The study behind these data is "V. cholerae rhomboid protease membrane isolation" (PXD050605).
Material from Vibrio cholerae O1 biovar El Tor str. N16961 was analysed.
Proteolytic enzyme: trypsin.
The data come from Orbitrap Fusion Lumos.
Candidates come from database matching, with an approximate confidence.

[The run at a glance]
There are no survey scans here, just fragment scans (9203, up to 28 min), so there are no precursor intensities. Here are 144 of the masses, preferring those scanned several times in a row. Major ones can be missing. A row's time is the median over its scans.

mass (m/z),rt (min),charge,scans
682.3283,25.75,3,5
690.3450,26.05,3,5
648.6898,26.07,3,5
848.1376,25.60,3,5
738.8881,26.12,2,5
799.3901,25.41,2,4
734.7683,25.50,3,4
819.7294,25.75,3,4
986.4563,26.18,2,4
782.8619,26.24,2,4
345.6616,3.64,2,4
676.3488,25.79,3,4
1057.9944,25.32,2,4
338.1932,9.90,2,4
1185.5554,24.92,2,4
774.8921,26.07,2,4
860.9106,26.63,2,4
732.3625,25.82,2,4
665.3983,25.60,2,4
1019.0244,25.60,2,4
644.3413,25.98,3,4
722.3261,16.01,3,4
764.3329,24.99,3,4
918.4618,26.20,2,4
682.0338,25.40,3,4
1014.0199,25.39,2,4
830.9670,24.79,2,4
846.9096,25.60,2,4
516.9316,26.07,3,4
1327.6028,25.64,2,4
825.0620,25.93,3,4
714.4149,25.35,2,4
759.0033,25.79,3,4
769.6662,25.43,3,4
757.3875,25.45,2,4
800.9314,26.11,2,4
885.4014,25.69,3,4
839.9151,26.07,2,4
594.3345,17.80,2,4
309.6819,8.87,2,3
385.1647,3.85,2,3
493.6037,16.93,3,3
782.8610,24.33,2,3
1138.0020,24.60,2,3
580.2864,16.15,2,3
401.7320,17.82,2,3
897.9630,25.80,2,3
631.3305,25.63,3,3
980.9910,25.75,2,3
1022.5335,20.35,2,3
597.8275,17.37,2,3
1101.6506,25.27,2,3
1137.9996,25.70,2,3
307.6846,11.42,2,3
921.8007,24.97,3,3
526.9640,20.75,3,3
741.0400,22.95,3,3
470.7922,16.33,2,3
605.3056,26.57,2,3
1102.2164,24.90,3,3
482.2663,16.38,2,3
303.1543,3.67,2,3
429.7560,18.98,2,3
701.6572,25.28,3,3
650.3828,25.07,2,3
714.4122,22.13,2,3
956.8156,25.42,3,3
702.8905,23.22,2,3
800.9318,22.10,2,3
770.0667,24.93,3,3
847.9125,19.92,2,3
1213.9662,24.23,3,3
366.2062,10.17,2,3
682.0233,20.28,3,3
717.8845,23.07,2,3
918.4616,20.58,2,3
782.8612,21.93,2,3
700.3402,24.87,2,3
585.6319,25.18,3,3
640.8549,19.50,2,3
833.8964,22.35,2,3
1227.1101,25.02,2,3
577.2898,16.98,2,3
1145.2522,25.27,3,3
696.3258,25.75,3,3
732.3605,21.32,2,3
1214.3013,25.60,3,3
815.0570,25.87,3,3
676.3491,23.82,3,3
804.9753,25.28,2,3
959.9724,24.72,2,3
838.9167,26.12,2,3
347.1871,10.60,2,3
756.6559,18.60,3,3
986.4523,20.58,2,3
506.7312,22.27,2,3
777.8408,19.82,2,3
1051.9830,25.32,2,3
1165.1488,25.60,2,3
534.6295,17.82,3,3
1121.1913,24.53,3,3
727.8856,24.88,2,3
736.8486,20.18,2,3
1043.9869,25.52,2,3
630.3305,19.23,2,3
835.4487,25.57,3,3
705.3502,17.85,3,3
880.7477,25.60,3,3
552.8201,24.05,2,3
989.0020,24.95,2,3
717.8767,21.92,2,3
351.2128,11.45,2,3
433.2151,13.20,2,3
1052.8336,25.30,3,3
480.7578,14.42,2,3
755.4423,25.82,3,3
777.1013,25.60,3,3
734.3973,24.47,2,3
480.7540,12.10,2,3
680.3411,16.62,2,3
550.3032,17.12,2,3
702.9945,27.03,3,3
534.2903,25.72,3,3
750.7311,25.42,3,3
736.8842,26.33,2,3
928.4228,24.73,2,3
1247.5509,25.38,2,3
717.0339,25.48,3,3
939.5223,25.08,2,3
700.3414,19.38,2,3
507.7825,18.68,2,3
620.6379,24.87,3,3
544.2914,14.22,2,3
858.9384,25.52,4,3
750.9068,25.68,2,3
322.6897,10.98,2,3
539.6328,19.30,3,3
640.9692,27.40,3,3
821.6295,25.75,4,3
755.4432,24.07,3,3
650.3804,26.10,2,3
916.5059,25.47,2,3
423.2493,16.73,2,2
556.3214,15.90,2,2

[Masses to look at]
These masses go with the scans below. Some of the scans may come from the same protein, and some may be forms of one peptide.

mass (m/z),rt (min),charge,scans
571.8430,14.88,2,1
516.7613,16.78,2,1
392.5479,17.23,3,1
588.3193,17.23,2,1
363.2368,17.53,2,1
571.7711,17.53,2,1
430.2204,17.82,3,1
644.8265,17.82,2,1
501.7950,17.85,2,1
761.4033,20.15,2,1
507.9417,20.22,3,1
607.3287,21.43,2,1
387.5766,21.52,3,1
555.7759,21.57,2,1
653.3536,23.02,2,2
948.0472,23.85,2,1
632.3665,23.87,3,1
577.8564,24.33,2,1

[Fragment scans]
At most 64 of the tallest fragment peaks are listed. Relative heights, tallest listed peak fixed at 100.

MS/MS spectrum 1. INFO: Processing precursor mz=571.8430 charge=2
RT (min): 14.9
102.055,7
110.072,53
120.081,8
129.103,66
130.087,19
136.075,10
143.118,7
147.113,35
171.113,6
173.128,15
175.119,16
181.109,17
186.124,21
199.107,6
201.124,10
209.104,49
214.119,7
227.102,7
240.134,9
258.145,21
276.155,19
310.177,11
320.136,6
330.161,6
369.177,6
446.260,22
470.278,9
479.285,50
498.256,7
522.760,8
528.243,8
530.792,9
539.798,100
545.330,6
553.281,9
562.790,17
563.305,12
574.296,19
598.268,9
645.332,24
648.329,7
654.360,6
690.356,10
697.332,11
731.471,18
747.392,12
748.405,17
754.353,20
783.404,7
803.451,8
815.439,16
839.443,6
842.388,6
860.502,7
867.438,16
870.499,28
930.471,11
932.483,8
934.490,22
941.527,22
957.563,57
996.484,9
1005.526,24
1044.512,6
Peak assignments:
- imm(E), 102.06
- y1-H2O, 129.10
- y1-NH3, 130.09
- y1, 147.11
- b2, 186.12
- y9-H2O 2+, 470.28
- y9 2+, 479.29
- y7, 731.47
- y8, 860.50
- y9, 957.56
Rank 1: GKPETGVITLK
Match probability: 0.90
Protein: Chemotaxis protein CheA (VC_A1095, Q9KKK9)
Another precursor seems to contribute: HAEM(+15.99)LVGLEK, charge 2, m/z 571.80; its peaks: b2 209.10, y2 276.16, y4 446.26, y5 545.33, b5 598.27, b6 697.33, b7 754.35, b8 867.44, y8 934.49, b9 996.48, y9 1005.53

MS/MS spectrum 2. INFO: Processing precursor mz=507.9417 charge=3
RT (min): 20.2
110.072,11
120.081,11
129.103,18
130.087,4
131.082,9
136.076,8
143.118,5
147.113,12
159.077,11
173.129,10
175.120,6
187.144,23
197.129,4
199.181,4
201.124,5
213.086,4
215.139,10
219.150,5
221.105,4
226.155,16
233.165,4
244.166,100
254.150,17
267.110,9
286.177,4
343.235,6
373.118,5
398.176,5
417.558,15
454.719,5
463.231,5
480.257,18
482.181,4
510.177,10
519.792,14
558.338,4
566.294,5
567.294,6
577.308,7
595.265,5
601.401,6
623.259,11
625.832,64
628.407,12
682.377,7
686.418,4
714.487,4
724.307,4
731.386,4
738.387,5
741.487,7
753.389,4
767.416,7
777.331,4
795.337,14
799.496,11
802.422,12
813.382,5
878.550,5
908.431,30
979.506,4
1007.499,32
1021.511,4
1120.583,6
Peak assignments:
- imm(H), 110.07
- y1-H2O, 129.10
- y1-NH3, 130.09
- a2, 131.08
- y1, 147.11
- b2, 159.08
- internal SL-CO, 173.13
- internal IT-CO, 187.14
- internal VP, 197.13
- internal SL, 201.12
- internal PD, 213.09
- internal IT, 215.14
- y2-H2O, 226.16
- y2, 244.17
- b3-H2O, 254.15
- internal ITA, 286.18
- y3, 343.24
- internal PDC(+57.02), 373.12
- y11 3+, 417.56
- internal PDC(+57.02)H, 510.18
- y9 2+, 519.79
- y10 2+, 577.31
- internal PDC(+57.02)HI, 623.26
- y11 2+, 625.83
- y6, 628.41
- y12 2+, 682.38
- internal PDC(+57.02)HIT, 724.31
- y7, 741.49
- y8, 878.55
Rank 1: ASLPDC(+57.02)HITALVPK
Match probability: 0.99
Protein: ADP-heptose--LPS heptosyltransferase II, putative (VC_0223, Q9KVC3)

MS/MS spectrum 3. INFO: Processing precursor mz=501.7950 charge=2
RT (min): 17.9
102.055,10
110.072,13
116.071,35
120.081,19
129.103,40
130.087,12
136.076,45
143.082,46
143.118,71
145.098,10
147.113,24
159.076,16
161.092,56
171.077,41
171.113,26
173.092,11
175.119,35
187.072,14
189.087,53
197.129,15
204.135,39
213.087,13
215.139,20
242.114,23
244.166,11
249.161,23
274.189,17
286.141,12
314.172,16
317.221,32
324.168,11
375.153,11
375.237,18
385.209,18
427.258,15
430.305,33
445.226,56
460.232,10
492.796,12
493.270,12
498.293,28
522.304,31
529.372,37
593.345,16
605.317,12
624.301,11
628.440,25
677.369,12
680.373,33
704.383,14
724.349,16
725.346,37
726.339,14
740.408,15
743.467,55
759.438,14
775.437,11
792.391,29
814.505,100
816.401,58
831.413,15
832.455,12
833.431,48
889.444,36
Peak assignments:
- y1-H2O, 129.10
- y1-NH3, 130.09
- y1, 147.11
- a2, 161.09
- b2-H2O, 171.08
- b2, 189.09
- y2, 204.14
- b3-H2O, 242.11
- internal ADV, 286.14
- internal DVV, 314.17
- y3, 317.22
- b4, 375.15
- internal ADVV, 385.21
- internal DVVL, 427.26
- y4, 430.31
- parent-H2O 2+, 492.80
- y5, 529.37
- y6, 628.44
- y7, 743.47
- y8, 814.51
Rank 1: STADVVLIGK
Match probability: 0.99
Protein: D-2-hydroxyglutarate dehydrogenase (VC_1198, Q9KSQ8)

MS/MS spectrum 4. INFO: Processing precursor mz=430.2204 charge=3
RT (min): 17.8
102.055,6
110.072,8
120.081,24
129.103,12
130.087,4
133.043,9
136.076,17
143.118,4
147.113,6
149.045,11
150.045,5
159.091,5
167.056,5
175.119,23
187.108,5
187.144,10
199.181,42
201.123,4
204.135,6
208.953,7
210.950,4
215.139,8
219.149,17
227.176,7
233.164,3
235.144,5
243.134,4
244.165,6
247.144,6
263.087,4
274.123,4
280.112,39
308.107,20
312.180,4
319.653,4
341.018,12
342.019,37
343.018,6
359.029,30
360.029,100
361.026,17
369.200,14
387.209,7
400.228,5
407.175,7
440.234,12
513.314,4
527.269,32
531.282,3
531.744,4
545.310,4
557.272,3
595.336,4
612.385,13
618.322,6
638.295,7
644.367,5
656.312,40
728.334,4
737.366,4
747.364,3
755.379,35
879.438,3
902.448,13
Peak assignments:
- imm(E), 102.06
- imm(H), 110.07
- imm(F), 120.08
- imm(C(cam)), 133.04
- y1, 175.12
- a2, 199.18
- b2, 227.18
- y2, 312.18
- y6-H2O 2+, 319.65
- y3, 369.20
- b3, 387.21
- internal C(+57.02)FV, 407.18
- y4, 440.23
- y5, 527.27
- y9 2+, 531.74
- y6-H2O, 638.30
- y6, 656.31
- y7-H2O, 737.37
- y7, 755.38
- y8, 902.45
Rank 1: LIC(+57.02)FVESAGHR
Match probability: 0.99
Protein: Chemotaxis protein CheA (VC_A1095, Q9KKK9)

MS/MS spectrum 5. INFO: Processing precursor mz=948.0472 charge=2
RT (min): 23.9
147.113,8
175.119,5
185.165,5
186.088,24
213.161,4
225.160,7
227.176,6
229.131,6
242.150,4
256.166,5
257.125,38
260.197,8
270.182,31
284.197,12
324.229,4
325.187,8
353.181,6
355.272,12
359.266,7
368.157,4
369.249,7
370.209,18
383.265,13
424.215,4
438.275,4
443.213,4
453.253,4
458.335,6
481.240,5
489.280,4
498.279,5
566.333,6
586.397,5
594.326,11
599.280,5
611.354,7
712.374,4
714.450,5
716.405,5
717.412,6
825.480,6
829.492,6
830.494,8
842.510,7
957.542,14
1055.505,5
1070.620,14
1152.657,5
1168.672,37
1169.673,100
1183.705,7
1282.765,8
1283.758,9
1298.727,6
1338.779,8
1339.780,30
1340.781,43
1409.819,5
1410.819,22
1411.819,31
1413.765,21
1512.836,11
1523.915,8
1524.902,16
Peak assignments:
- y1, 147.11
- y2, 260.20
- b3, 270.18
- internal GLL, 284.20
- a4, 355.27
- y3, 359.27
- b4, 383.27
- internal LVDD, 443.21
- y4, 458.34
- y5, 586.40
- y6, 714.45
- b8, 825.48
- y7, 842.51
- y8, 957.54
- y9, 1070.62
- y10, 1183.71
- y11, 1298.73
- y12, 1413.77
- y13, 1512.84
Rank 1: VGLLVDDLLDQQQVVIK
Match probability: 0.99
Protein: Chemotaxis protein CheA (VC_A1095, Q9KKK9)
Another precursor seems to contribute: NAALLAGLPIEIGAVTVNR, charge 2, m/z 946.55; its peaks: y1 175.12, b2 186.09, b3 257.13, b4 370.21, y4 489.28, b7 611.35, y7 716.41, y8 829.49, y11 1168.67, y13 1338.78, y14 1409.82

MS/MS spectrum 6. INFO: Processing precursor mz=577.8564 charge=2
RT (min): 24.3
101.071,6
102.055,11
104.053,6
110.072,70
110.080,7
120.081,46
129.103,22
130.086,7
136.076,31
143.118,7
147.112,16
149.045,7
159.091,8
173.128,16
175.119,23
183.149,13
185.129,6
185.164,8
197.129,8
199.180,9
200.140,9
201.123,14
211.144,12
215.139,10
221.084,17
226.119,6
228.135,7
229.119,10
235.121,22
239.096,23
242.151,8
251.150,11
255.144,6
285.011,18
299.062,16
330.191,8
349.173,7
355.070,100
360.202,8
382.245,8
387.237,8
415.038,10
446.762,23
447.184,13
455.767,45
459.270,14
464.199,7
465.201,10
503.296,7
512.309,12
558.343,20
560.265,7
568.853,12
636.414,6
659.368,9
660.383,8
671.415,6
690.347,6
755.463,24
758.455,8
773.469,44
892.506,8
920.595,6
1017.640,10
Peak assignments:
- imm(Q), 101.07
- imm(H), 110.07
- b2, 235.12
- b3-H2O, 330.19
- y3, 382.25
- b7 2+, 387.24
- b8-H2O 2+, 446.76
- b8 2+, 455.77
- b9 2+, 512.31
- parent-H2O 2+, 568.85
- b6, 660.38
- b7-H2O, 755.46
- b7, 773.47
- y8, 920.60
- y9, 1017.64
Rank 1: HPLQALLHLL
Match probability: 0.99
Protein: D-2-hydroxyglutarate dehydrogenase (VC_1198, Q9KSQ8)

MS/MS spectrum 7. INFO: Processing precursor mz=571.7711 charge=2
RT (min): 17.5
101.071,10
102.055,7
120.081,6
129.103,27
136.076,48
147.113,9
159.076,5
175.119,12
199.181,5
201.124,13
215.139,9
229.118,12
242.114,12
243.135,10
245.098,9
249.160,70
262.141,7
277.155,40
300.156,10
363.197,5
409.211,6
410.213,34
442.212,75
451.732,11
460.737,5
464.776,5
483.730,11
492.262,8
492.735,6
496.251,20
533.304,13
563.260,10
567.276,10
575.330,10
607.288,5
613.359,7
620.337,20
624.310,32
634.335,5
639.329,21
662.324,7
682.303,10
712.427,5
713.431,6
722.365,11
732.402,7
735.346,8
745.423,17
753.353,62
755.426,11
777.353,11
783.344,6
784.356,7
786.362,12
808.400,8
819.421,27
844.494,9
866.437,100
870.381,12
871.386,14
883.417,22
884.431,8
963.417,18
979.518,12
Peak assignments:
- imm(F), 120.08
- b2, 159.08
- y1, 175.12
- b3-H2O, 242.11
- y7-CH4SO 2+, 410.21
- y7 2+, 442.21
- y8-CH4SO 2+, 460.74
- y8-H2O 2+, 483.73
- y4, 492.26
- y8 2+, 492.74
- parent-NH3 2+, 563.26
- y5-CH4SO, 575.33
- y5, 639.33
- y6-CH4SO, 722.37
- y6, 786.36
- y7-CH4SO, 819.42
- y7, 883.42
Rank 1: ASTPM(+15.99)FLM(+15.99)GR
Match probability: 0.99
Protein: asparagine synthase (glutamine-hydrolyzing) (VC_0991, Q9KTB2)
Another precursor seems to contribute: LKELEVQSTDGTFDK, charge 3, m/z 570.63; its peaks: y1 147.11, y2 262.14, y3 409.21, y5 567.28, b5 613.36, y6 682.30, b6 712.43, y8 870.38

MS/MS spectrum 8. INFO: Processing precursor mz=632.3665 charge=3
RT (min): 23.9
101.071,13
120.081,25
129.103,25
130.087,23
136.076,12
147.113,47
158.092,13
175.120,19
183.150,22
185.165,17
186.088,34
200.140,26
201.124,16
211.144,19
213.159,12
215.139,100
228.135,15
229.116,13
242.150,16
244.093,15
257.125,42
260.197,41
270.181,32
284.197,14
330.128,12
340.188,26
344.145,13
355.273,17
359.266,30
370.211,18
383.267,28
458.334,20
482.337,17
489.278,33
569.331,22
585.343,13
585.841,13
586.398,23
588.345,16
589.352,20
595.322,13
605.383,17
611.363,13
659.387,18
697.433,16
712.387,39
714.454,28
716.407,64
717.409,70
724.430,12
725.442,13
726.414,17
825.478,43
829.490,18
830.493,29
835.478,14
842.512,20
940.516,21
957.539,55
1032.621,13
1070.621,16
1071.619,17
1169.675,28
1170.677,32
Same neutral mass as scan 5, at another charge and at about the same time. The peaks in common include that scan's y2, y3, y4, y5, y6, y7, y8 and y9.
Peak assignments:
- imm(Q), 101.07
- a2, 129.10
- y1-NH3, 130.09
- y1, 147.11
- y2, 260.20
- b3, 270.18
- internal GLL, 284.20
- internal VDD, 330.13
- internal DDL, 344.15
- a4, 355.27
- y3, 359.27
- b4, 383.27
- y4, 458.33
- b5, 482.34
- y5, 586.40
- y6-NH3, 697.43
- b7, 712.39
- y6, 714.45
- b8, 825.48
- y7, 842.51
- y8-NH3, 940.52
- y8, 957.54
- y9, 1070.62
Rank 1: VGLLVDDLLDQQQVVIK
Match probability: 0.99
Protein: Chemotaxis protein CheA (VC_A1095, Q9KKK9)
Another precursor seems to contribute: NAALLAGLPIEIGAVTVNR, charge 3, m/z 631.37; its peaks: y1 175.12, b2 186.09, b3 257.13, b4 370.21, y4 489.28, y5 588.35, y6 659.39, y7 716.41, y8 829.49, y10 1071.62

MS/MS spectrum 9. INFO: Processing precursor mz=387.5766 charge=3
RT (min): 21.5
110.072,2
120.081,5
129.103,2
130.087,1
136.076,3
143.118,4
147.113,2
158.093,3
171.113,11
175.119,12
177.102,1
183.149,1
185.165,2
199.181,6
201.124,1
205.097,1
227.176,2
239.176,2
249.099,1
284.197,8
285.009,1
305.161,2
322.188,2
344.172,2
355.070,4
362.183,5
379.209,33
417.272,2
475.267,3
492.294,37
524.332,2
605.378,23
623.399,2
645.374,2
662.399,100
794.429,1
Peak assignments:
- imm(H), 110.07
- y1-NH3, 158.09
- y1, 175.12
- a2, 185.17
- y7 2+, 417.27
- y4, 524.33
- y5, 623.40
Rank 1: IVDPLVHLVR
Match probability: 0.90
Protein: Chemotaxis protein CheA (VC_A1095, Q9KKK9)
Another precursor seems to contribute: IGLIGFR, charge 2, m/z 388.24; its peaks: b2 171.11, b3 284.20, y2 322.19, y3 379.21, y4 492.29, y5 605.38, y6 662.40

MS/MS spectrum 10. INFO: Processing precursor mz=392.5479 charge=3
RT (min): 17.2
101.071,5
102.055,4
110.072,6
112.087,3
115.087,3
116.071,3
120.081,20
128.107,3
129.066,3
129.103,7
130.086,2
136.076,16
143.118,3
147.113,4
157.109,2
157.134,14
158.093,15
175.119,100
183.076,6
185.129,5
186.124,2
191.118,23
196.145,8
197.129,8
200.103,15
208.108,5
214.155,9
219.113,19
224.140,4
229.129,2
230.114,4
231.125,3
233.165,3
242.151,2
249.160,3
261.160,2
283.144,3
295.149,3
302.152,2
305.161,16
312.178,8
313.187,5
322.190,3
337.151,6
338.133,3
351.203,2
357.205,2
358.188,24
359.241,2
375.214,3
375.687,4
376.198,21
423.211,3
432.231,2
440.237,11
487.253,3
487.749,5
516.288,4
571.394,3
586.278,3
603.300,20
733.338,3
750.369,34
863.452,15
Peak assignments:
- imm(Q), 101.07
- imm(H), 110.07
- imm(R-NH3), 112.09
- imm(F), 120.08
- imm(Y), 136.08
- y1-H2O, 157.11
- a2, 157.13
- y1-NH3, 158.09
- y1, 175.12
- b2, 185.13
- internal AQ, 200.10
- internal QI-CO, 214.16
- internal IF-CO, 233.17
- internal QI, 242.15
- internal IF, 261.16
- y2-NH3, 295.15
- y4 2+, 302.15
- y2, 312.18
- b3, 313.19
- y5 2+, 375.69
- y3-NH3, 423.21
- y6 2+, 432.23
- y3, 440.24
- y7-NH3 2+, 487.75
- y4-NH3, 586.28
- y4, 603.30
- y5-NH3, 733.34
- y5, 750.37
- y6, 863.45
Rank 1: LAQIFYQHR
Match probability: 0.99
Protein: ADP-heptose--LPS heptosyltransferase II, putative (VC_0223, Q9KVC3)

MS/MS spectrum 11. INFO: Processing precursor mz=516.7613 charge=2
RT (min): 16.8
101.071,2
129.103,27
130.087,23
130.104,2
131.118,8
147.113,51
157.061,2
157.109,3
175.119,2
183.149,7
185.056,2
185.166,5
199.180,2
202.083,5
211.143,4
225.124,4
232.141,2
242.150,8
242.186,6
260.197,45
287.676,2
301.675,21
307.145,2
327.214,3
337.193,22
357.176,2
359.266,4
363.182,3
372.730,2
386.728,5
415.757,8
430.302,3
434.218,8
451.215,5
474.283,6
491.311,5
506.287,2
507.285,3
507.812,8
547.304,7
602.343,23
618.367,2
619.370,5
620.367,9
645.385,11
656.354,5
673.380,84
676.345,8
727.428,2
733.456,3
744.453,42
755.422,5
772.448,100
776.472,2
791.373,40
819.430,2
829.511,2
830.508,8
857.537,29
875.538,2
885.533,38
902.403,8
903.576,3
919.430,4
Peak assignments:
- imm(Q), 101.07
- y1-H2O, 157.11
- y1, 175.12
- b2-NH3, 225.12
- y2, 232.14
- b2, 242.15
- b3, 357.18
- y3, 363.18
- y4, 434.22
- y8-H2O 2+, 451.22
- y5, 547.30
- y6, 676.35
- y7, 791.37
- y8-NH3, 902.40
- y8, 919.43
Rank 1: LQDELAMGR
Match probability: 0.90
Protein: Chemotaxis protein CheA (VC_A1095, Q9KKK9)

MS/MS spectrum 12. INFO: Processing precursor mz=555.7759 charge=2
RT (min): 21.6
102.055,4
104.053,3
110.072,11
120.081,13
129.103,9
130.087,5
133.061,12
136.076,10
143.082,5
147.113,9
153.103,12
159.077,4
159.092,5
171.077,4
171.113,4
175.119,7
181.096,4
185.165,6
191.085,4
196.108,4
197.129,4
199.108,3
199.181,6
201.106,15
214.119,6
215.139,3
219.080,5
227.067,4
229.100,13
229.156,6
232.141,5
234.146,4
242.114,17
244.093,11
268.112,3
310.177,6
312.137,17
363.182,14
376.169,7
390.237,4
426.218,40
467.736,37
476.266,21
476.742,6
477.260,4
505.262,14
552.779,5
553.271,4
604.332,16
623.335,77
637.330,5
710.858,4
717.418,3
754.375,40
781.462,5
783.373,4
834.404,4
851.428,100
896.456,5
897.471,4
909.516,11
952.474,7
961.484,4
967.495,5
Relative to scan 7, the neutral mass is about 31.99 Da lighter. Shared peaks include scan 7's b2 and y1. Shifted by that mass, divided by the ion's charge: scan 7's y6 to 754.38, y7 to 851.43, y7 2+ to 426.22, y8 2+ to 476.74.
Peak assignments:
- imm(M), 104.05
- imm(F), 120.08
- b2, 159.08
- internal TP-CO, 171.11
- y1, 175.12
- internal TP-H2O, 181.10
- internal TP, 199.11
- internal PM-CO, 201.11
- internal PM, 229.10
- y2, 232.14
- b3-H2O, 242.11
- y3, 363.18
- internal PMF, 376.17
- y7 2+, 426.22
- y8-H2O 2+, 467.74
- y4, 476.27
- y8 2+, 476.74
- y5, 623.34
- y6, 754.38
- y7-NH3, 834.40
- y7, 851.43
- y8, 952.47
Rank 1: ASTPMFLMGR
Match probability: 0.99
Protein: asparagine synthase (glutamine-hydrolyzing) (VC_0991, Q9KTB2)

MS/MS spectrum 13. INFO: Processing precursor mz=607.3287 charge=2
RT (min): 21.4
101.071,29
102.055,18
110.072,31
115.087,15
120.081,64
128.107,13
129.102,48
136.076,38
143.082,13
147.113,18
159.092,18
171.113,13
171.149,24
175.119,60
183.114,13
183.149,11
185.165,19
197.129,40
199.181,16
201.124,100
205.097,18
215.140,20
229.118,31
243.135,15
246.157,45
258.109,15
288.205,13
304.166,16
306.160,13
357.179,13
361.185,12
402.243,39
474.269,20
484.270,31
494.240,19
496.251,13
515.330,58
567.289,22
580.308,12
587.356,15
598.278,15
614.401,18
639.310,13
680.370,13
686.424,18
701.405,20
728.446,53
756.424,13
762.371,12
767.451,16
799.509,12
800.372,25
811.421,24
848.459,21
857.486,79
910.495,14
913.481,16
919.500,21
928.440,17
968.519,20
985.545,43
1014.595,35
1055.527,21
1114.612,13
Peak assignments:
- imm(Q), 101.07
- imm(E), 102.06
- y1, 175.12
- a2, 201.12
- b2, 229.12
- y2, 288.21
- b3, 357.18
- y3, 402.24
- y8-H2O 2+, 484.27
- y4, 515.33
- y5, 614.40
- y6, 728.45
- y7, 857.49
- y8-NH3, 968.52
- y8, 985.55
Rank 1: DLQENVLNIR
Match probability: 0.99
Protein: Chemotaxis protein CheA (VC_A1095, Q9KKK9)

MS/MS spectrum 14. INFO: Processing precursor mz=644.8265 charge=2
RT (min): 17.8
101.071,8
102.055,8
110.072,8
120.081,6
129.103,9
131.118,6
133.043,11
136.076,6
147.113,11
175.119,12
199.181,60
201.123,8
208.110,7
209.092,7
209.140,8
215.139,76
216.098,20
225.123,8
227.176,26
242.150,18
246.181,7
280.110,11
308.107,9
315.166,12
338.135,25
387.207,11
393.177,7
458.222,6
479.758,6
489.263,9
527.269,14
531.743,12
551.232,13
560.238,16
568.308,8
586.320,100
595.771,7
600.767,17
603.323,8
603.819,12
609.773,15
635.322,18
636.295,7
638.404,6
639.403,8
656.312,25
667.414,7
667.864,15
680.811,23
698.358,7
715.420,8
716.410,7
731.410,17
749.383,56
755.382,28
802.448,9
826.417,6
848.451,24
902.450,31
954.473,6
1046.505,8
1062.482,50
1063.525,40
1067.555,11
The same neutral mass as scan 4, in a different charge state and at about the same time. Shared peaks include scan 4's b2, b3, y1, y5, y6, y7, y8 and y9 2+.
Peak assignments:
- imm(E), 102.06
- imm(H), 110.07
- imm(F), 120.08
- imm(C(cam)), 133.04
- y1, 175.12
- a2, 199.18
- internal SAG, 216.10
- b2, 227.18
- b3, 387.21
- y5, 527.27
- y9 2+, 531.74
- y6, 656.31
- y7, 755.38
- y8, 902.45
- y9, 1062.48
Rank 1: LIC(+57.02)FVESAGHR
Match probability: 0.99
Protein: Chemotaxis protein CheA (VC_A1095, Q9KKK9)
Another precursor seems to contribute: IQVTGTPAVLQQTANQHK, charge 3, m/z 645.36; its peaks: y1 147.11, b2 242.15, y6 698.36, y7 826.42, y8 954.47, y9 1067.56

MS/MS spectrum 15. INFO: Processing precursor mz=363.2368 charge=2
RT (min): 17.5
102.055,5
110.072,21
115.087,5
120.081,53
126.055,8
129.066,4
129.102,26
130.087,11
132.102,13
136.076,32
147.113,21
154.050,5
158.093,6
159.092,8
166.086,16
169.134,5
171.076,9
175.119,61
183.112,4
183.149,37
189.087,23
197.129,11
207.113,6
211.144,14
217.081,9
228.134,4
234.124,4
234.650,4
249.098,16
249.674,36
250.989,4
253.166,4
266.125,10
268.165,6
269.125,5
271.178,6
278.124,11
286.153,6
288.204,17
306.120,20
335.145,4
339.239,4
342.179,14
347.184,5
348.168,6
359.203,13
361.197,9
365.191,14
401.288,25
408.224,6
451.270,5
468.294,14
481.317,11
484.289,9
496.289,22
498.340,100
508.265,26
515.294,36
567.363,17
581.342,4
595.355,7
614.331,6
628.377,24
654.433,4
Peak assignments:
- b2, 129.07
- y1-NH3, 158.09
- y1, 175.12
- b3, 228.13
- y4 2+, 249.67
- y2-NH3, 271.18
- y2, 288.20
- y3, 401.29
- y4-NH3, 481.32
- y4, 498.34
- y6, 654.43
Rank 1: AGVPLLR
Match probability: 0.99
Protein: MSHA biogenesis protein MshG (VC_0406, Q9KUV6)

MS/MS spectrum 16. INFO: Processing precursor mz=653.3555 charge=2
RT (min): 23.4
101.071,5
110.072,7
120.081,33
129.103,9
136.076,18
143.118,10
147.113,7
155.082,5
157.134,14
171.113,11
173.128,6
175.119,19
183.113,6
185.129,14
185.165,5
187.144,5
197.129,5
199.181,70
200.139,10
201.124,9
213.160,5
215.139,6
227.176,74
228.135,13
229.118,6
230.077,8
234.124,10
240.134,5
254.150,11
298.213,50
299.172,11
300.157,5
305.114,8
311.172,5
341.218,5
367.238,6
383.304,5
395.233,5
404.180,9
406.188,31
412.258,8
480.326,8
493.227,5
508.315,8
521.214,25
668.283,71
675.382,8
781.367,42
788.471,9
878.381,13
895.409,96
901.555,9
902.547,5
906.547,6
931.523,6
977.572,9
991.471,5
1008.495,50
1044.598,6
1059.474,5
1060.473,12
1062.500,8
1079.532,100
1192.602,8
Peak assignments:
- imm(F), 120.08
- internal LA-CO, 157.13
- y1, 175.12
- internal LA, 185.13
- a2, 199.18
- internal LN-CO, 200.14
- b2, 227.18
- internal LN, 228.14
- b3, 298.21
- internal ALN, 299.17
- internal LNL, 341.22
- y3, 406.19
- internal LALN, 412.26
- b5-NH3, 508.32
- y4, 521.21
- y5, 668.28
- y6, 781.37
- y7-NH3, 878.38
- y7, 895.41
- y8-NH3, 991.47
- y8, 1008.50
- y9-NH3, 1062.50
- y9, 1079.53
Rank 1: LLALNLFDC(+57.02)AR
Match probability: 0.99
Protein: asparagine synthase (glutamine-hydrolyzing) (VC_0991, Q9KTB2)

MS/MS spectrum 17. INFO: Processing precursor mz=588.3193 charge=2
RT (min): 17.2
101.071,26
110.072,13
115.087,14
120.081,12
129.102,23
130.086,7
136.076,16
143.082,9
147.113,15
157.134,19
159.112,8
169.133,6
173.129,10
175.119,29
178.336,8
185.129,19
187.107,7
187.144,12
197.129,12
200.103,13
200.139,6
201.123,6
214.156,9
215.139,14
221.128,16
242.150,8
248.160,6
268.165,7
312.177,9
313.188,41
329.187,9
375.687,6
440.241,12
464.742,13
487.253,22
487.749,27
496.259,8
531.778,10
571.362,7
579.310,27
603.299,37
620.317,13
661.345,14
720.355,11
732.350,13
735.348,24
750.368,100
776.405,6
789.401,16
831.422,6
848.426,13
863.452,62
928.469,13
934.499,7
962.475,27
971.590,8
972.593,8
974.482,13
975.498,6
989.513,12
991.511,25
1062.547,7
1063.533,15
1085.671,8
Same neutral mass as scan 10, at another charge and at about the same time. Recurring here: that scan's b3, y1, y2, y3, y4, y5, y5 2+ and y6.
Peak assignments:
- imm(Q), 101.07
- imm(H), 110.07
- imm(F), 120.08
- imm(Y), 136.08
- a2, 157.13
- y1, 175.12
- b2, 185.13
- internal AQ, 200.10
- internal QI-CO, 214.16
- internal QI, 242.15
- y2, 312.18
- b3, 313.19
- y5 2+, 375.69
- y3, 440.24
- y7-NH3 2+, 487.75
- y7 2+, 496.26
- y8 2+, 531.78
- parent-H2O 2+, 579.31
- y4, 603.30
- y5, 750.37
- y6, 863.45
- y7-NH3, 974.48
- y7, 991.51
- y8, 1062.55
Rank 1: LAQIFYQHR
Match probability: 0.99
Protein: ADP-heptose--LPS heptosyltransferase II, putative (VC_0223, Q9KVC3)

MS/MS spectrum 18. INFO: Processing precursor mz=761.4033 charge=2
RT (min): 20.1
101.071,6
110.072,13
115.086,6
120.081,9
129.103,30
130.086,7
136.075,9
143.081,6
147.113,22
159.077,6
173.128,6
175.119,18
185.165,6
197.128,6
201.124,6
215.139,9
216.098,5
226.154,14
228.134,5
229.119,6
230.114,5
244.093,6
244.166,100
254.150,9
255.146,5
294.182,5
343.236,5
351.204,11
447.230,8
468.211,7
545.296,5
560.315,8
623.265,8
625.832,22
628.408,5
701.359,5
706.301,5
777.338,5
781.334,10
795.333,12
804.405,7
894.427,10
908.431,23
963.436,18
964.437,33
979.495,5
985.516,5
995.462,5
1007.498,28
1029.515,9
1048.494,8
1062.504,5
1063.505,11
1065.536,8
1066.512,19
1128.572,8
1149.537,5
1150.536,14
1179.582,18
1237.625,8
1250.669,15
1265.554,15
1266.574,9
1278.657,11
The same neutral mass as scan 2, in a different charge state and at about the same time. Shared peaks include that scan's b2, y1, y2, y3, y6 and y11 2+.
Peak assignments:
- imm(H), 110.07
- y1-H2O, 129.10
- y1-NH3, 130.09
- y1, 147.11
- b2, 159.08
- internal SL-CO, 173.13
- internal VP, 197.13
- internal SL, 201.12
- internal IT, 215.14
- y2-H2O, 226.15
- y2, 244.17
- b3-H2O, 254.15
- y3, 343.24
- b4-H2O, 351.20
- internal PDC(+57.02)HI, 623.27
- y11 2+, 625.83
- y6, 628.41
- b7, 781.33
- b8, 894.43
- b9, 995.46
- b10-H2O, 1048.49
- b10, 1066.51
- b11, 1179.58
- y11, 1250.67
- b12, 1278.66
Rank 1: ASLPDC(+57.02)HITALVPK
Match probability: 0.90
Protein: ADP-heptose--LPS heptosyltransferase II, putative (VC_0223, Q9KVC3)

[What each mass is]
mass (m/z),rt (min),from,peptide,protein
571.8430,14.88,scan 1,GKPETGVITLK,Chemotaxis protein CheA (Q9KKK9)
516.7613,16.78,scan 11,LQDELAMGR,Chemotaxis protein CheA (Q9KKK9)
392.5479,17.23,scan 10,LAQIFYQHR,"ADP-heptose--LPS heptosyltransferase II, putative (Q9KVC3)"
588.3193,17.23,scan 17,LAQIFYQHR,"ADP-heptose--LPS heptosyltransferase II, putative (Q9KVC3)"
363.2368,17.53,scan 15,AGVPLLR,MSHA biogenesis protein MshG (Q9KUV6)
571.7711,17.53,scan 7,ASTPM(+15.99)FLM(+15.99)GR,asparagine synthase (glutamine-hydrolyzing) (Q9KTB2)
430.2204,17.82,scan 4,LIC(+57.02)FVESAGHR,Chemotaxis protein CheA (Q9KKK9)
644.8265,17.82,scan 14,LIC(+57.02)FVESAGHR,Chemotaxis protein CheA (Q9KKK9)
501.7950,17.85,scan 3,STADVVLIGK,D-2-hydroxyglutarate dehydrogenase (Q9KSQ8)
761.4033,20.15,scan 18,ASLPDC(+57.02)HITALVPK,"ADP-heptose--LPS heptosyltransferase II, putative (Q9KVC3)"
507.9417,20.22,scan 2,ASLPDC(+57.02)HITALVPK,"ADP-heptose--LPS heptosyltransferase II, putative (Q9KVC3)"
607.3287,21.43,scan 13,DLQENVLNIR,Chemotaxis protein CheA (Q9KKK9)
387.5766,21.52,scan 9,IVDPLVHLVR,Chemotaxis protein CheA (Q9KKK9)
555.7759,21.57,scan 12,ASTPMFLMGR,asparagine synthase (glutamine-hydrolyzing) (Q9KTB2)
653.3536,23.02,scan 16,LLALNLFDC(+57.02)AR,asparagine synthase (glutamine-hydrolyzing) (Q9KTB2)
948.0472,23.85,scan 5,VGLLVDDLLDQQQVVIK,Chemotaxis protein CheA (Q9KKK9)
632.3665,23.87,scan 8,VGLLVDDLLDQQQVVIK,Chemotaxis protein CheA (Q9KKK9)
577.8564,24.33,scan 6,HPLQALLHLL,D-2-hydroxyglutarate dehydrogenase (Q9KSQ8)

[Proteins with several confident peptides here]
- Scans 1, 4, 5, 8, 9, 11, 13 and 14: 6 peptides of Chemotaxis protein CheA (VC_A1095, Q9KKK9). These scans cover residues 375-384, 429-438, 455-465, 627-635 and 643-670 of its 720 residues.
- Scans 2, 10, 17 and 18: 2 peptides of ADP-heptose--LPS heptosyltransferase II, putative (VC_0223, Q9KVC3). These scans cover residues 27-40 and 111-119 of its 345 residues.
- Scans 3 and 6: 2 peptides of D-2-hydroxyglutarate dehydrogenase (VC_1198, Q9KSQ8). These scans cover residues 70-79 and 1012-1021 of its 1021 residues.
- Scans 7, 12 and 16: 2 peptides of asparagine synthase (glutamine-hydrolyzing) (VC_0991, Q9KTB2). These scans cover residues 326-335 and 378-388 of its 554 residues.